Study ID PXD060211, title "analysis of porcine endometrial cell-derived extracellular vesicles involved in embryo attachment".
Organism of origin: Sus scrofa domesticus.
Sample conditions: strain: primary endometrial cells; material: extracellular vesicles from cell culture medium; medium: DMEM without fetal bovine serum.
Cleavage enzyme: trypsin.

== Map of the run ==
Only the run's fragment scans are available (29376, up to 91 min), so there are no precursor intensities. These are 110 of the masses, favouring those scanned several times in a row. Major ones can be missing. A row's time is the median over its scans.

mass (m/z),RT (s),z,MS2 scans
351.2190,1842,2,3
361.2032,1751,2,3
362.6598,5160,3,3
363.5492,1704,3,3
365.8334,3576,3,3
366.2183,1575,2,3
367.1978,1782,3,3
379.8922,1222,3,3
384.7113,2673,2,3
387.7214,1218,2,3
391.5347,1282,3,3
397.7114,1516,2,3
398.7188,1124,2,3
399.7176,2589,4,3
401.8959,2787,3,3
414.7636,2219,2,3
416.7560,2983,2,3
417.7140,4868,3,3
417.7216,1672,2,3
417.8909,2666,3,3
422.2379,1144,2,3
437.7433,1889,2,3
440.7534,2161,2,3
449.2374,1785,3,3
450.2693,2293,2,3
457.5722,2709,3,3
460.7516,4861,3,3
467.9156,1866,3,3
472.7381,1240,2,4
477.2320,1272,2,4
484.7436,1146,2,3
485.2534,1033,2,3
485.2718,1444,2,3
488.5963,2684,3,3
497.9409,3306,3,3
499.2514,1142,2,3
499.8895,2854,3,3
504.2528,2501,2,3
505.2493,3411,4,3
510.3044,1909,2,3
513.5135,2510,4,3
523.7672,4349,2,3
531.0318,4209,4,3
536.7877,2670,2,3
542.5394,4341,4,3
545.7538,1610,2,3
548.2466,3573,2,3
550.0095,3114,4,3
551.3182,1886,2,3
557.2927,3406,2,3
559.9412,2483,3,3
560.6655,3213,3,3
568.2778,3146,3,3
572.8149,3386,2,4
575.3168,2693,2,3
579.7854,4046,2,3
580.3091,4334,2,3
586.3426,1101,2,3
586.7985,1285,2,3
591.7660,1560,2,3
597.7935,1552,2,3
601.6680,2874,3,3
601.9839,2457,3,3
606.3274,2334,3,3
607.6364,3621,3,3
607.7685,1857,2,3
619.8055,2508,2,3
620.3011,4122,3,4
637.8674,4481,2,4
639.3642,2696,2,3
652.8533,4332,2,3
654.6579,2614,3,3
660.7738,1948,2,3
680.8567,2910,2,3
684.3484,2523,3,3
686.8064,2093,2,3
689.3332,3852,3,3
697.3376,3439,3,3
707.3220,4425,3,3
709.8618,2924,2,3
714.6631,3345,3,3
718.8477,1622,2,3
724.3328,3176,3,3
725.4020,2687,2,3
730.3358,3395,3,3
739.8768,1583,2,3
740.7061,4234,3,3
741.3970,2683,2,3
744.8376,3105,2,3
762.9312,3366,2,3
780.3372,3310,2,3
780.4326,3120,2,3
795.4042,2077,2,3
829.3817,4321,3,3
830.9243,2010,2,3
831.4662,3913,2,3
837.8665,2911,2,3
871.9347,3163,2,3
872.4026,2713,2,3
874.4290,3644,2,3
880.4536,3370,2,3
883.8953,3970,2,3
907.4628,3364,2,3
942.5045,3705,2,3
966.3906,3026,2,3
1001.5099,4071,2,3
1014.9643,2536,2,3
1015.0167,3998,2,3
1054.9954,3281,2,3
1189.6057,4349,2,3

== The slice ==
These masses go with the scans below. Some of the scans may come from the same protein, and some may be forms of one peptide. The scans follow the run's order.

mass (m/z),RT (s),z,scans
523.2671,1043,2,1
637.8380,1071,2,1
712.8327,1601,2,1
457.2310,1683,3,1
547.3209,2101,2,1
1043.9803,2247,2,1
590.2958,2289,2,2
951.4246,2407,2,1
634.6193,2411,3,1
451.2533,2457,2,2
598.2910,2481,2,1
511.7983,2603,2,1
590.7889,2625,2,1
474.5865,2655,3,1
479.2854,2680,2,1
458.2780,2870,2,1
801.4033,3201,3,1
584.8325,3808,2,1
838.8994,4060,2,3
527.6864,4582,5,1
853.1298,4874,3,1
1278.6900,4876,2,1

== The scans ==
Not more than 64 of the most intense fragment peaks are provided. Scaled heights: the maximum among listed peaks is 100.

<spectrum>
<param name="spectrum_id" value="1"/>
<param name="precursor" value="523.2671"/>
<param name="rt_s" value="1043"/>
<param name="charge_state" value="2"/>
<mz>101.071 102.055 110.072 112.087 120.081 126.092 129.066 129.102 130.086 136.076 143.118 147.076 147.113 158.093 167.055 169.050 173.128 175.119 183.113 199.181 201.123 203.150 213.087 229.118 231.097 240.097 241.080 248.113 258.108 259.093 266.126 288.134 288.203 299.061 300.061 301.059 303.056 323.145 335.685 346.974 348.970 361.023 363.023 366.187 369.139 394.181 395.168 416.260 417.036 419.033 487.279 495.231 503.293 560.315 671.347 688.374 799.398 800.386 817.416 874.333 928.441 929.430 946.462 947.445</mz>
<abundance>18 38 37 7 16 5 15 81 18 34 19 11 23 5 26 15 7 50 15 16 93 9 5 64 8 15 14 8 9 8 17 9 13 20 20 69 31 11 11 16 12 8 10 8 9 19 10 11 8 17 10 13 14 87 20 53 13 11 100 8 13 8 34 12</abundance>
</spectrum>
Marked peaks:
101.071	imm(Q)
102.055	imm(E)
112.087	imm(R-NH3)
158.093	y(1)-NH3
175.119	y(1)
201.123	a(2)
229.118	b(2)
231.097	EE-CO internal
240.097	EQ-H2O internal
241.080	EE-H2O internal
258.108	EQ internal
259.093	EE internal
288.203	y(2)
335.685	y(6)-H2O 2+
416.260	y(3)
503.293	y(4)
560.315	y(5)
671.347	y(6)-NH3
688.374	y(6)
799.398	y(7)-H2O
800.386	y(7)-NH3
817.416	y(7)
928.441	y(8)-H2O
929.430	y(8)-NH3
946.462	y(8)
Possible identities: {"VEEQGSQLR": "secure, 99%"}
Protein: Apolipoprotein E (APOE, P18650)

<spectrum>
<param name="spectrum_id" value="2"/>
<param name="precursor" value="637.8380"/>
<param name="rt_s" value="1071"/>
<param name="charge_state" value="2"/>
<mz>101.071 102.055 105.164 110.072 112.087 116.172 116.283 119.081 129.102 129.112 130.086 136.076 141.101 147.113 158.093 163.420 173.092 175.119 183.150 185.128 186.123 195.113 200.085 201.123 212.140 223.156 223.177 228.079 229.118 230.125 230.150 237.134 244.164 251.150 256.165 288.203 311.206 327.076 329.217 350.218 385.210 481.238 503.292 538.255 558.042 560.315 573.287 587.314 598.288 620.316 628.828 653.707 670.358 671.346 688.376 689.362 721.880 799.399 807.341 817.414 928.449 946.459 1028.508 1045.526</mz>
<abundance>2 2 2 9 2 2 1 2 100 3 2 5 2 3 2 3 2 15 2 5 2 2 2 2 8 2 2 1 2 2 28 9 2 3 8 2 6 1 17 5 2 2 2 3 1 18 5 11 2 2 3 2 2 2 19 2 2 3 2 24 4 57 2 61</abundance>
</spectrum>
Compared with scan 1, this peptide measures about 229.14 Da heavier. Shared peaks include scan 1's y(1), y(2), y(4), y(5), y(6), y(7) and y(8).
Marked peaks:
101.071	imm(Q)
102.055	imm(E)
112.087	imm(R-NH3)
129.112	imm(R)
158.093	y(1)-NH3
175.119	y(1)
201.123	VE-CO internal
212.140	b(2)-H2O
229.118	VE internal
230.150	b(2)
288.203	y(2)
311.206	b(3)-H2O
329.217	b(3)
503.292	y(4)
560.315	y(5)
628.828	prec-H2O 2+
670.358	y(6)-H2O
671.346	y(6)-NH3
688.376	y(6)
799.399	y(7)-H2O
817.414	y(7)
928.449	y(8)-H2O
946.459	y(8)
1028.508	y(9)-NH3
1045.526	y(9)
Possible identities: {"TKVEEQGSQLR": "secure, 99%"}
Protein: Apolipoprotein E (APOE, P18650)

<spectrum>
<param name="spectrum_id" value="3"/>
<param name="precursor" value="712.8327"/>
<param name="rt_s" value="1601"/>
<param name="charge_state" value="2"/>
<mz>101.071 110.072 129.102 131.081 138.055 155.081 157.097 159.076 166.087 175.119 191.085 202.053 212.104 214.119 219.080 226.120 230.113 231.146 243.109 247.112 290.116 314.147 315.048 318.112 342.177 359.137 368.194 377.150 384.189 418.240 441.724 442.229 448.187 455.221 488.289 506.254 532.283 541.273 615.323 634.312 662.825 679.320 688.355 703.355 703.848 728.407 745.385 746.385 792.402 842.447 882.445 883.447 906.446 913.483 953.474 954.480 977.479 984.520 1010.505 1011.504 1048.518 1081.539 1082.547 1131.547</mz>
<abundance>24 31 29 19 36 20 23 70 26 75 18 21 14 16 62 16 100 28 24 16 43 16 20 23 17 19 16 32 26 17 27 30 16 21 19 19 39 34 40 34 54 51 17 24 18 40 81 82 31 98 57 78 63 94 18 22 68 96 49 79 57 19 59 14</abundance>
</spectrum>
Marked peaks:
131.081	a(2)
159.076	b(2)
175.119	y(1)
212.104	b(3)-H2O
230.113	b(3)
290.116	AAM(+15.99) internal
359.137	b(4)-H2O
377.150	b(4)
384.189	b(5)-CH4SO
418.240	y(4)
448.187	b(5)
532.283	y(5)
615.323	y(6)-CH4SO
679.320	y(6)
728.407	y(7)-CH4SO
792.402	y(7)
842.447	y(8)-CH4SO
906.446	y(8)
913.483	y(9)-CH4SO
977.479	y(9)
984.520	y(10)-CH4SO
1048.518	y(10)
Possible identities: {"SAAM(+15.99)AANLM(+15.99)NSGVR": "secure, 99%"}
Protein: 15-hydroxyprostaglandin dehydrogenase [NAD(+)] (HPGD, D0G6X9)
Another precursor seems to contribute: VGGQAGAHGAEALER, charge 2, m/z 711.86; its peaks: b(2) 157.097, b(3) 214.119, b(4) 342.177, b(7) 541.273, y(7) 745.385, y(8) 882.445, y(9) 953.474, y(10) 1010.505, y(11) 1081.539

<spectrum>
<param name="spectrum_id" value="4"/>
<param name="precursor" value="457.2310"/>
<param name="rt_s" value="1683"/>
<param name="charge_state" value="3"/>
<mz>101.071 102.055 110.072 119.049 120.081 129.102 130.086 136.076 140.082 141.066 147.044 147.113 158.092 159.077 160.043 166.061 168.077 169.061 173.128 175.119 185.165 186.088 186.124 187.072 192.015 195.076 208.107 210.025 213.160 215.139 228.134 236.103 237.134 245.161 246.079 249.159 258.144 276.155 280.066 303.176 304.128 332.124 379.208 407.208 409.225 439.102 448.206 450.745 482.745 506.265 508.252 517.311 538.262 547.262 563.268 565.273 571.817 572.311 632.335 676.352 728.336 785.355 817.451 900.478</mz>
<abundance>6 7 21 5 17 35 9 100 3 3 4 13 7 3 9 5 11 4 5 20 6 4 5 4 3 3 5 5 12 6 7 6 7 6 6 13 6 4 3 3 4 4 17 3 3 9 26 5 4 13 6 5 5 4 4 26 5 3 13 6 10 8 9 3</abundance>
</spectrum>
Marked peaks:
101.071	imm(Q)
102.055	imm(E)
136.076	imm(Y)
158.092	y(1)-NH3
175.119	y(1)
249.159	a(2)
303.176	y(2)
409.225	y(7) 2+
450.745	y(8)-CH4SO 2+
482.745	y(8) 2+
517.311	y(4)
538.262	y(9)-H2O 2+
547.262	y(9) 2+
632.335	y(5)
817.451	y(7)
Possible identities: {"YLEM(+15.99)GKDTLQR": "secure, 99%"}
Protein: MHC class I antigen (SLA-2, A1YH82)
Another precursor seems to contribute: QGYGEGFR, charge 2, m/z 457.21; its peaks: b(2) 186.088, y(3) 379.208, y(4) 508.252, y(5) 565.273, y(6) 728.336, y(7) 785.355

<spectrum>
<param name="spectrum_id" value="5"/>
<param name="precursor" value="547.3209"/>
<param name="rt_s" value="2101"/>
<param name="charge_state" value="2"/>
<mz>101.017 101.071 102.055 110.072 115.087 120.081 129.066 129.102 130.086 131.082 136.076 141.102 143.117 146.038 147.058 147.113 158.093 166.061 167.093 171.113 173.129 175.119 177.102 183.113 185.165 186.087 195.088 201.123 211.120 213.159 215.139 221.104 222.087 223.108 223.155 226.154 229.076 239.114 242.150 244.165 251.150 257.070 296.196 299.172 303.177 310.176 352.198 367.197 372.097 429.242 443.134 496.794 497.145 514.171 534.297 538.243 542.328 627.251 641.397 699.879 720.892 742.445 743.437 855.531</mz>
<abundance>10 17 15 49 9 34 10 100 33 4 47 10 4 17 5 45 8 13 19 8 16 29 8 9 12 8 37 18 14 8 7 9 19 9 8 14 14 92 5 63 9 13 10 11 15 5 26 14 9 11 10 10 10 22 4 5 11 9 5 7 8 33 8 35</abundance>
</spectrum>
Marked peaks:
101.071	imm(Q)
110.072	imm(H)
129.102	y(1)-H2O
130.086	y(1)-NH3
147.113	y(1)
211.120	a(2)
221.104	b(2)-H2O
226.154	y(2)-H2O
239.114	b(2)
244.165	y(2)
299.172	LGQ internal
352.198	b(3)
429.242	y(4)
496.794	y(9) 2+
542.328	y(5)
641.397	y(6)
742.445	y(7)
855.531	y(8)
Possible identities: {"THLTVLGQPK": "secure, 99%"}
Protein: Ig-like domain-containing protein (A0A4X1T557)

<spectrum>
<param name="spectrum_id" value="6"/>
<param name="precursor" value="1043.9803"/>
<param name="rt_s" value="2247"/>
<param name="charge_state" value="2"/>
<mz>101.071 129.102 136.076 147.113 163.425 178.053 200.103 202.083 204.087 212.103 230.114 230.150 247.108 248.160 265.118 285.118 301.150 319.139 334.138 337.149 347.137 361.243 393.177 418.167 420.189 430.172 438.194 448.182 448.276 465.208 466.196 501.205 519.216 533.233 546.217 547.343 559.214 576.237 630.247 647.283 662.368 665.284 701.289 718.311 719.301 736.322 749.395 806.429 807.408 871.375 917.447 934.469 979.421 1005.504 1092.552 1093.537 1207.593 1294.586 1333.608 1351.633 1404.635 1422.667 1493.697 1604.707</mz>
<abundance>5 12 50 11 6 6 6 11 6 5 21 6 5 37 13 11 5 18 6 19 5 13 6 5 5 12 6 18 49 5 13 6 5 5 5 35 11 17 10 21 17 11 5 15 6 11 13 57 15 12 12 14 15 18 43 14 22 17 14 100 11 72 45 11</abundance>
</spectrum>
Marked peaks:
101.071	imm(Q)
129.102	y(1)-H2O
136.076	imm(Y)
147.113	y(1)
200.103	QA internal
202.083	b(3)
212.103	TQ-H2O internal
230.114	TQ internal
230.150	y(2)-H2O
247.108	YT-H2O internal
248.160	y(2)
265.118	YT internal
301.150	TQA internal
347.137	b(4)-H2O
361.243	y(3)
393.177	YTQ internal
438.194	a(5)
448.182	b(5)-H2O
448.276	y(4)
466.196	b(5)
547.343	y(5)
576.237	b(6)-H2O
647.283	b(7)-H2O
662.368	y(6)
665.284	b(7)
718.311	b(8)-H2O
719.301	b(8)-NH3
736.322	b(8)
749.395	y(7)
806.429	y(8)
917.447	y(9)-NH3
934.469	y(9)
1005.504	y(10)
1092.552	y(11)
1207.593	y(12)
1333.608	y(14)-H2O
1351.633	y(14)
1404.635	y(15)-H2O
1422.667	y(15)
1493.697	y(16)
Possible identities: {"GGSYTQAAGSDSAQGSDVSLTK": "secure, 99%"}
Protein: MHC class I antigen (SLA-2, A1YH82)

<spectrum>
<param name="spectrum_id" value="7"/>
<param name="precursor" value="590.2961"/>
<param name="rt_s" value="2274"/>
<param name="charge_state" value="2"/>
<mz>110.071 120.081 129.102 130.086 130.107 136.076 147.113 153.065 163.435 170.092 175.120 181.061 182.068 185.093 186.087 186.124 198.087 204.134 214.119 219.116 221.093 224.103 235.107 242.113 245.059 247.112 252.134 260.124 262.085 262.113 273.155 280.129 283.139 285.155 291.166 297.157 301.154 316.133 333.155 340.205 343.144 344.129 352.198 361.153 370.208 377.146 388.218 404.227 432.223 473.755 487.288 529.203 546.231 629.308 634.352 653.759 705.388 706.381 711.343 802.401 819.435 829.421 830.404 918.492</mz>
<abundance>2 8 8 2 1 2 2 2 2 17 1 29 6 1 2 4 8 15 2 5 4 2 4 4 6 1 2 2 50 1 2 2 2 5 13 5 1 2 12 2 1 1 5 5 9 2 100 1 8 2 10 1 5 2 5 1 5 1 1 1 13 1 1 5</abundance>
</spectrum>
Marked peaks:
120.081	imm(F)
129.102	y(1)-H2O
130.086	y(1)-NH3
130.107	y(1)-H2O M+1
147.113	y(1)
185.093	PS internal
186.087	NA internal
186.124	y(2)-H2O
198.087	b(2)-CH4SO
204.134	y(2)
214.119	VN internal
219.116	M(+15.99)V-CO internal
224.103	PSG-H2O internal
242.113	PSG internal
245.059	b(2)-NH3
247.112	M(+15.99)V internal
262.085	b(2)
273.155	y(3)-H2O
285.155	VNA internal
291.166	y(3)
297.157	b(3)-CH4SO
333.155	a(3)
343.144	b(3)-H2O
344.129	b(3)-NH3
361.153	b(3)
370.208	y(4)-H2O
388.218	y(4)
432.223	VNAF internal
487.288	y(5)
529.203	b(5)-NH3
546.231	b(5)
634.352	y(6)
705.388	y(7)
802.401	y(8)-NH3
819.435	y(8)
918.492	y(9)
Possible identities: {"NM(+15.99)VNAFVPSGK": "secure, 99%"}
Protein: Acid ceramidase (FRG1, A0A8D0NXU0)

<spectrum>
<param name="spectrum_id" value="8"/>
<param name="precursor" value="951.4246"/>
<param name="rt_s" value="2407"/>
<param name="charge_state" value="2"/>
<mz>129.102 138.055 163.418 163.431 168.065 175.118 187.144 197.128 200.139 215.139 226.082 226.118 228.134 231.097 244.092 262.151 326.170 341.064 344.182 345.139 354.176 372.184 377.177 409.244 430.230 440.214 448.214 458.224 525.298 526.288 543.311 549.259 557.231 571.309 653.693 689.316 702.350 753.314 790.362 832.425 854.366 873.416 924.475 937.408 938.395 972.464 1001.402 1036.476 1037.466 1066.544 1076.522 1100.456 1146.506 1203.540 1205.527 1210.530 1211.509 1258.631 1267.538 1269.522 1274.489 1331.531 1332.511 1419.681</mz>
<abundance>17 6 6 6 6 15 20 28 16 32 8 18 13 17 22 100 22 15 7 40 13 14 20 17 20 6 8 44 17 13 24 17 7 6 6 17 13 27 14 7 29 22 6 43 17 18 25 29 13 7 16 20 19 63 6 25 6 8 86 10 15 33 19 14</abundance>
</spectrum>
Marked peaks:
175.118	y(1)
187.144	a(2)
197.128	b(2)-H2O
215.139	b(2)
262.151	y(2)
326.170	b(3)-H2O
344.182	b(3)
345.139	TEN internal
377.177	y(3)
430.230	a(4)
440.214	b(4)-H2O
448.214	y(4)
458.224	b(4)
543.311	a(5)
549.259	y(5)
571.309	b(5)
689.316	y(7)-CH4SO
753.314	y(7)
854.366	y(8)
937.408	y(9)-CH4SO
1001.402	y(9)
1036.476	y(10)-CH4SO
1267.538	y(12)-CH4SO
1331.531	y(12)
Possible identities: {"ITENIGC[+71.0371]VM[+15.9949]TGM[+15.9949]TADSR": "probable, 90%"}
Protein: Mitochondrial ribonuclease P catalytic subunit (PSMA6, A0A8D1B2F1)

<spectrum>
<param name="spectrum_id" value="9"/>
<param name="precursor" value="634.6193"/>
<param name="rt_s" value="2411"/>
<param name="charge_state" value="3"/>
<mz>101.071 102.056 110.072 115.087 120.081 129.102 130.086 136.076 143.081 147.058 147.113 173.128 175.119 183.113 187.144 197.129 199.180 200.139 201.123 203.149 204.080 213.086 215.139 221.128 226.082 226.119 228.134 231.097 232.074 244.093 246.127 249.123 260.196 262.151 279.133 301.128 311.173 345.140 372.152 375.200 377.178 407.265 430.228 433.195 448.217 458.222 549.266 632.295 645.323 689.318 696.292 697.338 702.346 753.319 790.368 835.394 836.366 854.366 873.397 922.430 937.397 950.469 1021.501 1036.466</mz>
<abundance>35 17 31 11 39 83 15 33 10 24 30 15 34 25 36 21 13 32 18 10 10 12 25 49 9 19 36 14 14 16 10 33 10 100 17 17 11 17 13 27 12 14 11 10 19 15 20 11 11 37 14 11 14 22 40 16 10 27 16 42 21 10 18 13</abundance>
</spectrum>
The same neutral mass as scan 8, at another charge and at about the same time. Recurring here: scan 8's b(4), y(1), y(2), y(3), y(4), y(5), y(7) and y(8).
Marked peaks:
102.056	imm(E)
175.119	y(1)
187.144	a(2)
197.129	b(2)-H2O
215.139	b(2)
262.151	y(2)
345.140	TEN internal
377.178	y(3)
430.228	a(4)
448.217	y(4)
458.222	b(4)
549.266	y(5)
632.295	y(6)-CH4SO
689.318	y(7)-CH4SO
696.292	y(6)
753.319	y(7)
790.368	y(8)-CH4SO
854.366	y(8)
937.397	y(9)-CH4SO
1036.466	y(10)-CH4SO
Possible identities: {"ITENIGC[+71.0371]VM[+15.9949]TGM[+15.9949]TADSR": "probable, 90%"}
Protein: Mitochondrial ribonuclease P catalytic subunit (PSMA6, A0A8D1B2F1)

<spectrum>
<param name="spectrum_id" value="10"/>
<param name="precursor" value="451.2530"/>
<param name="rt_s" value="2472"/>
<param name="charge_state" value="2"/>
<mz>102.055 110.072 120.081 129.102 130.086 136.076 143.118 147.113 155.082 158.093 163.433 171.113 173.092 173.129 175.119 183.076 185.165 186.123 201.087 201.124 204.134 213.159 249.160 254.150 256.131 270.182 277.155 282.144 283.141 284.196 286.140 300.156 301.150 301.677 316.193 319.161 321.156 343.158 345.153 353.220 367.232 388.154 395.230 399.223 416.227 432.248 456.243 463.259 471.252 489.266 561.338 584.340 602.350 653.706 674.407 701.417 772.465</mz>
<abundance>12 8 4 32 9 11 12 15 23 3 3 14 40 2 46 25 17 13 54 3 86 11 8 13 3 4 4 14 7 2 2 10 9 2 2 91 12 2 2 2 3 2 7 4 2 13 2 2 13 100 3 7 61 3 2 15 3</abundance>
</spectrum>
Marked peaks:
102.055	a(1)
129.102	y(1)-H2O
130.086	y(1)-NH3
143.118	GL-CO internal
147.113	y(1)
171.113	GL internal
173.092	a(2)
183.076	b(2)-H2O
185.165	LV-CO internal
186.123	y(2)-H2O
201.087	b(2)
204.134	y(2)
213.159	LV internal
270.182	GLV internal
286.140	IDG internal
301.150	y(3)-H2O
319.161	y(3)
432.248	y(4)
701.417	y(7)
772.465	y(8)
Possible identities: {"EAGLVIDGK": "secure, 99%"}
Protein: Phospholipid-transporting ATPase (ATP10B, A0A8D0UNJ1)

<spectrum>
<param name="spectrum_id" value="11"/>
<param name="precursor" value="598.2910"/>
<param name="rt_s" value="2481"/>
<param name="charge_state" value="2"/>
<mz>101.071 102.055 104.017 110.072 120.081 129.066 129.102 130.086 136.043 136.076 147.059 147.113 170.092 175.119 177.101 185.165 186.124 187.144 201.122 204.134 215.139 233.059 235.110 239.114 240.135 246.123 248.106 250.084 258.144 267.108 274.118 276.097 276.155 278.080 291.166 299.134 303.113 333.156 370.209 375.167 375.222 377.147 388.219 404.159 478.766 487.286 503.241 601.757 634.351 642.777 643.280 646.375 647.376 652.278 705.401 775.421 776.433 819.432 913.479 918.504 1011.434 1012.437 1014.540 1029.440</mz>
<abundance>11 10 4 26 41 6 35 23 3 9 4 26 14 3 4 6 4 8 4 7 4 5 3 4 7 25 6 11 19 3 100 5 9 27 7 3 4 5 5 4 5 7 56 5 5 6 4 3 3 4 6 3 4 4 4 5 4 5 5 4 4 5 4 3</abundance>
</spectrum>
Compared with scan 7, the neutral mass is about 15.99 Da heavier. Shared peaks include that scan's y(1), y(2), y(3), y(4), y(5), y(6), y(8) and y(9). Shifted by that mass: that scan's b(2) to 278.080, b(3) to 377.147.
Marked peaks:
120.081	imm(F)
129.102	y(1)-H2O
130.086	y(1)-NH3
147.113	y(1)
186.124	y(2)-H2O
204.134	y(2)
250.084	a(2)
278.080	b(2)
291.166	y(3)
333.156	NAF internal
370.209	y(4)-H2O
377.147	b(3)
388.219	y(4)
487.286	y(5)
634.351	y(6)
819.432	y(8)
918.504	y(9)
Possible identities: {"NM(+31.99)VNAFVPSGK": "favoured, 80%"}
Protein: Acid ceramidase (FRG1, A0A8D0NXU0), if the peptide is right

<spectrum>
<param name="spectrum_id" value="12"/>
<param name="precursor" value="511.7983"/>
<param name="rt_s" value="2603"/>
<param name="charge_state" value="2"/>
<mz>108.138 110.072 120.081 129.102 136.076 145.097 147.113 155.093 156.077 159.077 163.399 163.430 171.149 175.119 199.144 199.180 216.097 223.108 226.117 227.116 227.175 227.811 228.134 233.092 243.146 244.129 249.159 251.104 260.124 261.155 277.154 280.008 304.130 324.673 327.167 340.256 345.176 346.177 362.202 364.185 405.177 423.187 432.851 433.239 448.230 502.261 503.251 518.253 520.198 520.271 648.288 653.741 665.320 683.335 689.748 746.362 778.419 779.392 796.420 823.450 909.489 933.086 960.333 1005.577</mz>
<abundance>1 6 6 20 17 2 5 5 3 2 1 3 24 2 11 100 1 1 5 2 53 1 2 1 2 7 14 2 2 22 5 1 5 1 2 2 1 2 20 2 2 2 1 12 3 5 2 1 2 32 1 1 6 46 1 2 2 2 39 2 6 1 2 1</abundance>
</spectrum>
Marked peaks:
129.102	y(1)-H2O
136.076	imm(Y)
147.113	y(1)
159.077	SA internal
199.180	a(2)
216.097	TN internal
223.108	YS-CO internal
227.175	b(2)
233.092	YS-H2O internal
243.146	y(2)-H2O
244.129	y(2)-NH3
249.159	IY-CO internal
251.104	YS internal
260.124	SAT internal
261.155	y(2)
277.154	IY internal
340.256	b(3)
345.176	y(3)-NH3
346.177	IYS-H2O internal
362.202	y(3)
364.185	IYS internal
423.187	YSAT internal
433.239	y(4)
502.261	y(5)-H2O
520.271	y(5)
665.320	y(6)-H2O
683.335	y(6)
779.392	y(7)-NH3
796.420	y(7)
Possible identities: {"LLIYSATNK": "favoured, 75%"}

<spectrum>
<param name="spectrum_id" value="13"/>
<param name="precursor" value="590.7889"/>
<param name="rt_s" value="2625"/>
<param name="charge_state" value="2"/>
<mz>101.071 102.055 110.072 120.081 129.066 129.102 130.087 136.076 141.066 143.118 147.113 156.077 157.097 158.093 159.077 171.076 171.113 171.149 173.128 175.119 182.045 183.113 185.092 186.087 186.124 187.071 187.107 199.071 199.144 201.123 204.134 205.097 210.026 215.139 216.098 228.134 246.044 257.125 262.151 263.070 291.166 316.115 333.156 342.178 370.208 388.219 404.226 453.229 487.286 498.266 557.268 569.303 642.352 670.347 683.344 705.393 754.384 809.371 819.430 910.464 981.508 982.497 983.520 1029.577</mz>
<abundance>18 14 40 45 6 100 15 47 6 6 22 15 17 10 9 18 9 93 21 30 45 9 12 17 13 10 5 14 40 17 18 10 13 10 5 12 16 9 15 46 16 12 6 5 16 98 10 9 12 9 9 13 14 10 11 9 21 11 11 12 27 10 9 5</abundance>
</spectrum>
Against scan 7, this peptide measures about 0.99 Da heavier. The peaks in common include that scan's y(1), y(2), y(3), y(4), y(5), y(7) and y(8). Shifted by that mass: scan 7's b(2) to 263.070.
Marked peaks:
120.081	imm(F)
129.102	y(1)-H2O
130.087	y(1)-NH3
147.113	y(1)
186.124	y(2)-H2O
187.107	y(2)-NH3
199.071	b(2)-CH4SO
204.134	y(2)
246.044	b(2)-NH3
263.070	b(2)
291.166	y(3)
333.156	NAF internal
370.208	y(4)-H2O
388.219	y(4)
487.286	y(5)
705.393	y(7)
819.430	y(8)
Possible identities: {"N(+0.98)M(+15.99)VNAFVPSGK": "secure, 99%"}
Protein: Acid ceramidase (FRG1, A0A8D0NXU0)

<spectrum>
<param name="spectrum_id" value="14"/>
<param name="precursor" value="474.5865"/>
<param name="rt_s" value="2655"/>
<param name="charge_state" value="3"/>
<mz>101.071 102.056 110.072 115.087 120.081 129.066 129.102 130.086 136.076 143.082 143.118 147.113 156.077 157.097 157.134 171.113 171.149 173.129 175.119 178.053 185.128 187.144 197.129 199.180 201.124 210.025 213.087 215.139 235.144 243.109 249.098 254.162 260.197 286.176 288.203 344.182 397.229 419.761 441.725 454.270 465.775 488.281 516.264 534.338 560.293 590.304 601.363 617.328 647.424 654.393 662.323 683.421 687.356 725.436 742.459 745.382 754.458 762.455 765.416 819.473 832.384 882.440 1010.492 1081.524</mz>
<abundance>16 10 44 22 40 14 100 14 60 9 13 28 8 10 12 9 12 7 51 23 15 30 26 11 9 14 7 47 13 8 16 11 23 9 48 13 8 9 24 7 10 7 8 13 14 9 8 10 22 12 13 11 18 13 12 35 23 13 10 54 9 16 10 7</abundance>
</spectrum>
Marked peaks:
101.071	imm(Q)
110.072	imm(H)
171.113	y(3) 2+
235.144	y(4) 2+
441.725	b(7) 2+
882.440	b(7)
1081.524	b(9)
Possible identities: {"KSHQARC[+71.0371]AQPKP": "probable, 90%"}
Protein: Uncharacterized protein (A0A4X1T2I1)
Another precursor seems to contribute: KGDIFLVR, charge 2, m/z 474.29; its peaks: y(1) 175.119, y(4) 534.338, y(5) 647.424, y(6) 762.455, y(7) 819.473

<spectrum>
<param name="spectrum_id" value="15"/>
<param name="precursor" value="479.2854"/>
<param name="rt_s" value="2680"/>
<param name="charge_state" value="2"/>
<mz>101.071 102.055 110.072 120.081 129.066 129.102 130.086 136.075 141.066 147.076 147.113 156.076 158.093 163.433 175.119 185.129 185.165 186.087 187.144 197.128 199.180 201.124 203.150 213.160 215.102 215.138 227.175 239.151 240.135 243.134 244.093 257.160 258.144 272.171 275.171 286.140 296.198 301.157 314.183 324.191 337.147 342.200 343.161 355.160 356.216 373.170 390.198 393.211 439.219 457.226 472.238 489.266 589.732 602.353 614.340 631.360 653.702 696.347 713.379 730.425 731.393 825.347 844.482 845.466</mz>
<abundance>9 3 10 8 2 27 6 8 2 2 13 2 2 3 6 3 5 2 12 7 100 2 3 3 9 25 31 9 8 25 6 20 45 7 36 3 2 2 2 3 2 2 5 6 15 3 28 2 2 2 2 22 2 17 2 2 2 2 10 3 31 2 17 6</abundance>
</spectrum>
Marked peaks:
101.071	imm(Q)
102.055	imm(E)
129.102	y(1)-H2O
130.086	y(1)-NH3
147.113	y(1)
185.165	IV-CO internal
199.180	a(2)
213.160	IV internal
215.102	VD internal
215.138	LE-CO internal
227.175	b(2)
243.134	LE internal
244.093	DQ internal
257.160	y(2)-H2O
258.144	y(2)-NH3
275.171	y(2)
324.191	EIV-H2O internal
342.200	EIV internal
343.161	VDQ internal
356.216	b(3)
373.170	y(3)-NH3
390.198	y(3)
457.226	EIVD internal
472.238	y(4)-NH3
489.266	y(4)
602.353	y(5)
713.379	y(6)-H2O
731.393	y(6)
844.482	y(7)
Possible identities: {"ILEIVDQK": "secure, 99%"}
Protein: Acid ceramidase (FRG1, A0A8D0NXU0)

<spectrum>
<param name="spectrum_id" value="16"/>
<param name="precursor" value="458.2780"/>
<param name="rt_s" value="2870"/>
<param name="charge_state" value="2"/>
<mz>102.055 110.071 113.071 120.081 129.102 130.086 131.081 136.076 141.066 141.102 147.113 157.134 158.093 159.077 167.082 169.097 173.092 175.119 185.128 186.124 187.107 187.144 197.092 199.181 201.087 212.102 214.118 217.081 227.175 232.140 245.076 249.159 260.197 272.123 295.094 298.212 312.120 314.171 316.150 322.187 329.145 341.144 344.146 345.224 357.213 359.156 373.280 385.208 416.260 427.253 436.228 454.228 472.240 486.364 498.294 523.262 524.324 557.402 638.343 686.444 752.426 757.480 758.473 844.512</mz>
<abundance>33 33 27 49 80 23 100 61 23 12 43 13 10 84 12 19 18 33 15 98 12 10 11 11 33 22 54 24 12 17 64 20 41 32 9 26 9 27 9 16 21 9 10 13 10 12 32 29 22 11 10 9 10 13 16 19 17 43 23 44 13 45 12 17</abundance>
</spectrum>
Marked peaks:
102.055	imm(E)
129.102	y(1)-H2O
130.086	y(1)-NH3
131.081	a(2)
141.066	b(2)-H2O
147.113	y(1)
159.077	b(2)
212.102	b(3)-H2O
260.197	y(2)
272.123	AEA internal
298.212	ALL internal
314.171	EAL internal
341.144	b(4)-H2O
359.156	b(4)
373.280	y(3)
385.208	AEAL internal
427.253	EALL internal
486.364	y(4)
557.402	y(5)
686.444	y(6)
757.480	y(7)
844.512	y(8)
Possible identities: {"ASAEALLLK": "secure, 99%"}
Protein: 15-hydroxyprostaglandin dehydrogenase [NAD(+)] (HPGD, D0G6X9)

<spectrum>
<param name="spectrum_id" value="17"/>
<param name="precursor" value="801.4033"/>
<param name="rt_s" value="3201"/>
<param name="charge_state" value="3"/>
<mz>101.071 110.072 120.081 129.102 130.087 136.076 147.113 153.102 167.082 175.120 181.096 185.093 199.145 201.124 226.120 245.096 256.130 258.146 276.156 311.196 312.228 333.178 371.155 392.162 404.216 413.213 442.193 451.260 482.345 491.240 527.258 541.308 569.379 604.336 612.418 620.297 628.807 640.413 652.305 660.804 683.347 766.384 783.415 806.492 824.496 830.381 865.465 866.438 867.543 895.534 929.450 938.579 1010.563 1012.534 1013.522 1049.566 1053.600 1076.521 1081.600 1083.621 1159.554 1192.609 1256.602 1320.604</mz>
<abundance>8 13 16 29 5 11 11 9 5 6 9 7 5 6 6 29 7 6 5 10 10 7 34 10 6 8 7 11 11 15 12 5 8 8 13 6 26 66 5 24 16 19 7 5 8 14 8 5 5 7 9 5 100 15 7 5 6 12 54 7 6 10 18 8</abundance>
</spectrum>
Marked peaks:
110.072	imm(H)
120.081	b(2)-NH3 2+
129.102	y(1)-H2O
130.087	y(1)-NH3
147.113	y(1)
167.082	PS-H2O internal
185.093	PS internal
201.124	IS internal
256.130	SAP internal
258.146	y(2)-H2O
276.156	y(2)
371.155	PSAD internal
413.213	y(3)
442.193	PSADA internal
482.345	b(4)
527.258	y(4)
541.308	b(11) 2+
569.379	b(5)
612.418	a(6)
640.413	b(6)
660.804	y(11) 2+
806.492	b(8)-H2O
824.496	b(8)
867.543	a(9)
895.534	b(9)
929.450	b(18)-NH3 2+
1010.563	b(10)
1053.600	a(11)
1081.600	b(11)
1320.604	y(11)
Possible identities: {"RVIISAPSADAPMFVMGMNHEK via the M+1 peak": "secure, 99%"}
Protein: a variant or close relative of Glyceraldehyde-3-phosphate dehydrogenase (GAPDH, P00355)

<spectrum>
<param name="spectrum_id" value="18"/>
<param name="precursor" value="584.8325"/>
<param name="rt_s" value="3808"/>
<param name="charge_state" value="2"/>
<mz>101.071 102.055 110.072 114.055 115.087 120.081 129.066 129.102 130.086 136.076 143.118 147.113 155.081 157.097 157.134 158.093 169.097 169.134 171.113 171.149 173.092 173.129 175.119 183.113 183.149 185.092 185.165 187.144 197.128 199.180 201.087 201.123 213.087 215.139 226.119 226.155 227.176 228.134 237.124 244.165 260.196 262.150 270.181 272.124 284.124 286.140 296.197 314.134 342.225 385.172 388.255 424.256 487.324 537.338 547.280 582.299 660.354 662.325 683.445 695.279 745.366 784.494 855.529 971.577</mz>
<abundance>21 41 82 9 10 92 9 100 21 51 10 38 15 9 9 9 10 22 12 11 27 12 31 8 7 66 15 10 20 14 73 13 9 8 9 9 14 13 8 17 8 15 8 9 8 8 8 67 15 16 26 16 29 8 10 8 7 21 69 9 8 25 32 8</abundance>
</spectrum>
Marked peaks:
102.055	imm(E)
114.055	b(1)
129.102	y(1)-H2O
130.086	y(1)-NH3
147.113	y(1)
157.097	a(2)
185.092	b(2)
228.134	VGA internal
260.196	y(2)
272.124	AEA internal
286.140	a(3)
296.197	PVV internal
314.134	b(3)
342.225	y(7) 2+
385.172	b(4)
388.255	y(4)
424.256	PVVGA internal
487.324	y(5)
537.338	PVVGAL internal
683.445	y(7)
784.494	y(8)
855.529	y(9)
Possible identities: {"(+42.01)-AAEATPVVGALK": "secure, 99%"}
Protein: 2'-deoxynucleoside 5'-phosphate N-hydrolase 1 (DNPH1, A0A8D2AIZ3)

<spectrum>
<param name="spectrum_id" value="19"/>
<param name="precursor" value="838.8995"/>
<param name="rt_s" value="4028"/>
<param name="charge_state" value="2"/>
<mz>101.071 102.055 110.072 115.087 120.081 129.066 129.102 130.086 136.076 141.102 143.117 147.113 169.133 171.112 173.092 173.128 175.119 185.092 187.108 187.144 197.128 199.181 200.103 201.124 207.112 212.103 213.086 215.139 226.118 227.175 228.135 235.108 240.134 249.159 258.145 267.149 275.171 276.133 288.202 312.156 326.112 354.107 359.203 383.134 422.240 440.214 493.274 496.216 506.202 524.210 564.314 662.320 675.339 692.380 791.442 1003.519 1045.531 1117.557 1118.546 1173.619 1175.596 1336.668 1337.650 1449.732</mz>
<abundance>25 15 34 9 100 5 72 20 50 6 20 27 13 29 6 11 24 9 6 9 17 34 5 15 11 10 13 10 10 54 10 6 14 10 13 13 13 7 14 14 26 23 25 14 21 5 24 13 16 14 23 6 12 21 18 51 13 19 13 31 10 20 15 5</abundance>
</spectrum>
Marked peaks: no ion series assigned
Possible identities: unknown

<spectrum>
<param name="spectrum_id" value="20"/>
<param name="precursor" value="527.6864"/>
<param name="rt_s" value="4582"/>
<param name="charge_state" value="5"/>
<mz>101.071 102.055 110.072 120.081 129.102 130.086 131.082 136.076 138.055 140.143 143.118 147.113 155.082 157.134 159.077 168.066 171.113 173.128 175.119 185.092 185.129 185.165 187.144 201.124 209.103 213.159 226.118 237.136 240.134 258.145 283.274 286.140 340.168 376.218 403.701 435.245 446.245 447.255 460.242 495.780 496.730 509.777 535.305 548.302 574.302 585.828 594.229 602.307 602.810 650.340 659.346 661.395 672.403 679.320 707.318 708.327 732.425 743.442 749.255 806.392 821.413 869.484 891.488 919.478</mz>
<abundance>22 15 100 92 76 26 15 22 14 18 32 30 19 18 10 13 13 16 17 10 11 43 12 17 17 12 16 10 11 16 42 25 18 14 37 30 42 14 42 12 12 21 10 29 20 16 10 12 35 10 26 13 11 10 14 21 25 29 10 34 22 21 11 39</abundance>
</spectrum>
Marked peaks:
101.071	imm(Q)
102.055	imm(E)
110.072	imm(H)
120.081	imm(F)
129.102	y(1)-H2O
130.086	y(1)-NH3
143.118	GI-CO internal
147.113	y(1)
157.134	AI-CO internal
171.113	GI internal
173.128	TV-CO internal
185.129	AI internal
185.165	a(2)
201.124	TV internal
209.103	HA internal
213.159	b(2)
237.136	VH internal
258.145	y(2)-NH3
286.140	VEG internal
376.218	y(3)
403.701	b(7) 2+
435.245	y(8) 2+
447.255	y(4)
460.242	b(8) 2+
509.777	b(9) 2+
535.305	y(10) 2+
548.302	y(5)
574.302	b(10) 2+
585.828	y(11) 2+
602.307	b(5)
602.810	b(11) 2+
650.340	b(12)-H2O 2+
659.346	b(12) 2+
661.395	y(6)
732.425	y(7)
806.392	b(7)
869.484	y(8)
891.488	a(8)
919.478	b(8)
Possible identities: {"VIHDHFGIVEGLM(+15.99)TTVHAITATQK": "probable, 90%"}
Protein: Glyceraldehyde-3-phosphate dehydrogenase (GAPDH, P00355)

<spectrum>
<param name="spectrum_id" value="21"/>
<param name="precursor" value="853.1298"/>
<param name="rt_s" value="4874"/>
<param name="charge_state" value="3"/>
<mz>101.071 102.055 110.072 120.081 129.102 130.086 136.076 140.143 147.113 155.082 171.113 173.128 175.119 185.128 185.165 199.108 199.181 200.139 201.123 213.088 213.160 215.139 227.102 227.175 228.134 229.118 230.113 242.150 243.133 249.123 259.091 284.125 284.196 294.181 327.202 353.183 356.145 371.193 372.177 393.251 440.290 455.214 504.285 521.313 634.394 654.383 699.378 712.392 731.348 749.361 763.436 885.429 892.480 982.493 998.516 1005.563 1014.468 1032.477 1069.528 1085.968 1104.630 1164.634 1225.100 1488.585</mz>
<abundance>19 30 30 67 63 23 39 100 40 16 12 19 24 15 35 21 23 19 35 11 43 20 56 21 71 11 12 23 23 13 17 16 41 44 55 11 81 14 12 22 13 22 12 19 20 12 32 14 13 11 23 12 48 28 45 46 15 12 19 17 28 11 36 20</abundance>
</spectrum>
Marked peaks:
101.071	imm(Q)
102.055	imm(E)
120.081	imm(F)
129.102	y(1)-H2O
130.086	y(1)-NH3
147.113	y(1)
185.165	a(2)
213.160	b(2)
284.196	b(3)
294.181	y(2)
353.183	LQE-H2O internal
356.145	EPE internal
371.193	LQE internal
372.177	LEE internal
393.251	y(3)
455.214	PEEV internal
504.285	y(4)-NH3
521.313	y(4)
634.394	y(5)
654.383	b(6)
763.436	y(6)
892.480	y(7)
998.516	b(10)
1005.563	y(8)
1104.630	y(9)
Possible identities: {"VIALQEGSAEPEEVVLEELQVFK via the M+1 peak": "probable, 90%"}
Protein: Semaphorin-3G (A0A480F0Y7)

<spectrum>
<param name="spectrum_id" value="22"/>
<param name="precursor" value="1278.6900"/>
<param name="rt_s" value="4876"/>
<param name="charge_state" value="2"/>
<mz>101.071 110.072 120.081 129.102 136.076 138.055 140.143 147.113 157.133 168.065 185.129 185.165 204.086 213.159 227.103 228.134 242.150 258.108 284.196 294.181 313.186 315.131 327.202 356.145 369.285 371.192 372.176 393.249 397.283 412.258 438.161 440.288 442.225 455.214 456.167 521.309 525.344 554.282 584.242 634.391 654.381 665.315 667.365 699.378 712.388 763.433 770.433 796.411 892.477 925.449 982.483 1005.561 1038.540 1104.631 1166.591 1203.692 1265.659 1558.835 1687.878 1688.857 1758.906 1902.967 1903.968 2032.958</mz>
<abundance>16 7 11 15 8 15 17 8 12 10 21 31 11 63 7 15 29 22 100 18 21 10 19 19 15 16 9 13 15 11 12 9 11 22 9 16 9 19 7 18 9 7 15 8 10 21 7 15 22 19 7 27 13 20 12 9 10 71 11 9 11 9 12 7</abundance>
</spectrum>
Marked peaks:
101.071	imm(Q)
120.081	imm(F)
129.102	y(1)-H2O
147.113	y(1)
157.133	IA-CO internal
185.129	IA internal
185.165	a(2)
213.159	b(2)
227.103	EP internal
228.134	QV internal
242.150	LQ internal
258.108	QE internal
284.196	b(3)
294.181	y(2)
313.186	ALQ internal
315.131	QEG internal
356.145	EPE internal
369.285	a(4)
371.192	LQE internal
372.176	LEE internal
393.249	y(3)
397.283	b(4)
455.214	PEEV internal
521.309	y(4)
525.344	b(5)
554.282	PEEVV internal
634.391	y(5)
654.381	b(6)
667.365	PEEVVL internal
763.433	y(6)
892.477	y(7)
1005.561	y(8)
1104.631	y(9)
1203.692	y(10)
1558.835	y(13)
1687.878	y(14)
1758.906	y(15)
1902.967	y(17)
1903.968	y(17) M+1
Possible identities: {"VIALQEGSAEPEEVVLEELQVFK": "probable, 90%"}
Protein: Semaphorin-3G (A0A480F0Y7)

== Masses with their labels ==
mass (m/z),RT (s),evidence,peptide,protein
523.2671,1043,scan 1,VEEQGSQLR,APOE
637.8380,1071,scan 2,TKVEEQGSQLR,APOE
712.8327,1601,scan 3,SAAM(+15.99)AANLM(+15.99)NSGVR,HPGD
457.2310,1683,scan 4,YLEM(+15.99)GKDTLQR,SLA-2
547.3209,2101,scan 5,THLTVLGQPK,Ig-like domain-containing protein (A0A4X1T557)
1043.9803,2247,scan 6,GGSYTQAAGSDSAQGSDVSLTK,SLA-2
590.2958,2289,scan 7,NM(+15.99)VNAFVPSGK,FRG1
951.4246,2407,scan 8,ITENIGC[+71.0371]VM[+15.9949]TGM[+15.9949]TADSR,PSMA6
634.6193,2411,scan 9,ITENIGC[+71.0371]VM[+15.9949]TGM[+15.9949]TADSR,PSMA6
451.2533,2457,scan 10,EAGLVIDGK,ATP10B
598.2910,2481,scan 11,NM(+31.99)VNAFVPSGK (uncertain),"FRG1, if the peptide is right"
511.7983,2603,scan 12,LLIYSATNK (uncertain),-
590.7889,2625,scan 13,N(+0.98)M(+15.99)VNAFVPSGK,FRG1
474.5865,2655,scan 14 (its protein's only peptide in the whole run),KSHQARC[+71.0371]AQPKP,Uncharacterized protein (A0A4X1T2I1) (rests on one peptide)
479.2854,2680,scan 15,ILEIVDQK,FRG1
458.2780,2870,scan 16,ASAEALLLK,HPGD
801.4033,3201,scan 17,RVIISAPSADAPMFVMGMNHEK via the M+1 peak,a variant or close relative of GAPDH
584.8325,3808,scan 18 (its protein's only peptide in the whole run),(+42.01)-AAEATPVVGALK,DNPH1 (rests on one peptide)
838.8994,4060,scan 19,unknown,-
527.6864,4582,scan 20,VIHDHFGIVEGLM(+15.99)TTVHAITATQK,GAPDH
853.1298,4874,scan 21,VIALQEGSAEPEEVVLEELQVFK via the M+1 peak,Semaphorin-3G (A0A480F0Y7)
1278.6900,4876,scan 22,VIALQEGSAEPEEVVLEELQVFK,Semaphorin-3G (A0A480F0Y7)

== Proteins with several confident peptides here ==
- Scans 1 and 2: 2 peptides of Apolipoprotein E (APOE, P18650). These scans cover residues 258-268 of its 317 residues.
- Scans 3 and 16: 2 peptides of 15-hydroxyprostaglandin dehydrogenase [NAD(+)] (HPGD, D0G6X9). These scans cover residues 20-28 and 164-177 of its 266 residues.
- Scans 4 and 6: 2 peptides of MHC class I antigen (SLA-2, A1YH82). These scans cover residues 195-205 and 339-360 of its 364 residues.
- Scans 7, 13 and 15: 2 peptides of Acid ceramidase (FRG1, A0A8D0NXU0). These scans cover residues 210-228 of its 523 residues. Scan 11 may belong here too.
- Scans 17 and 20: 2 peptides of Glyceraldehyde-3-phosphate dehydrogenase (GAPDH, P00355) or of its close relatives.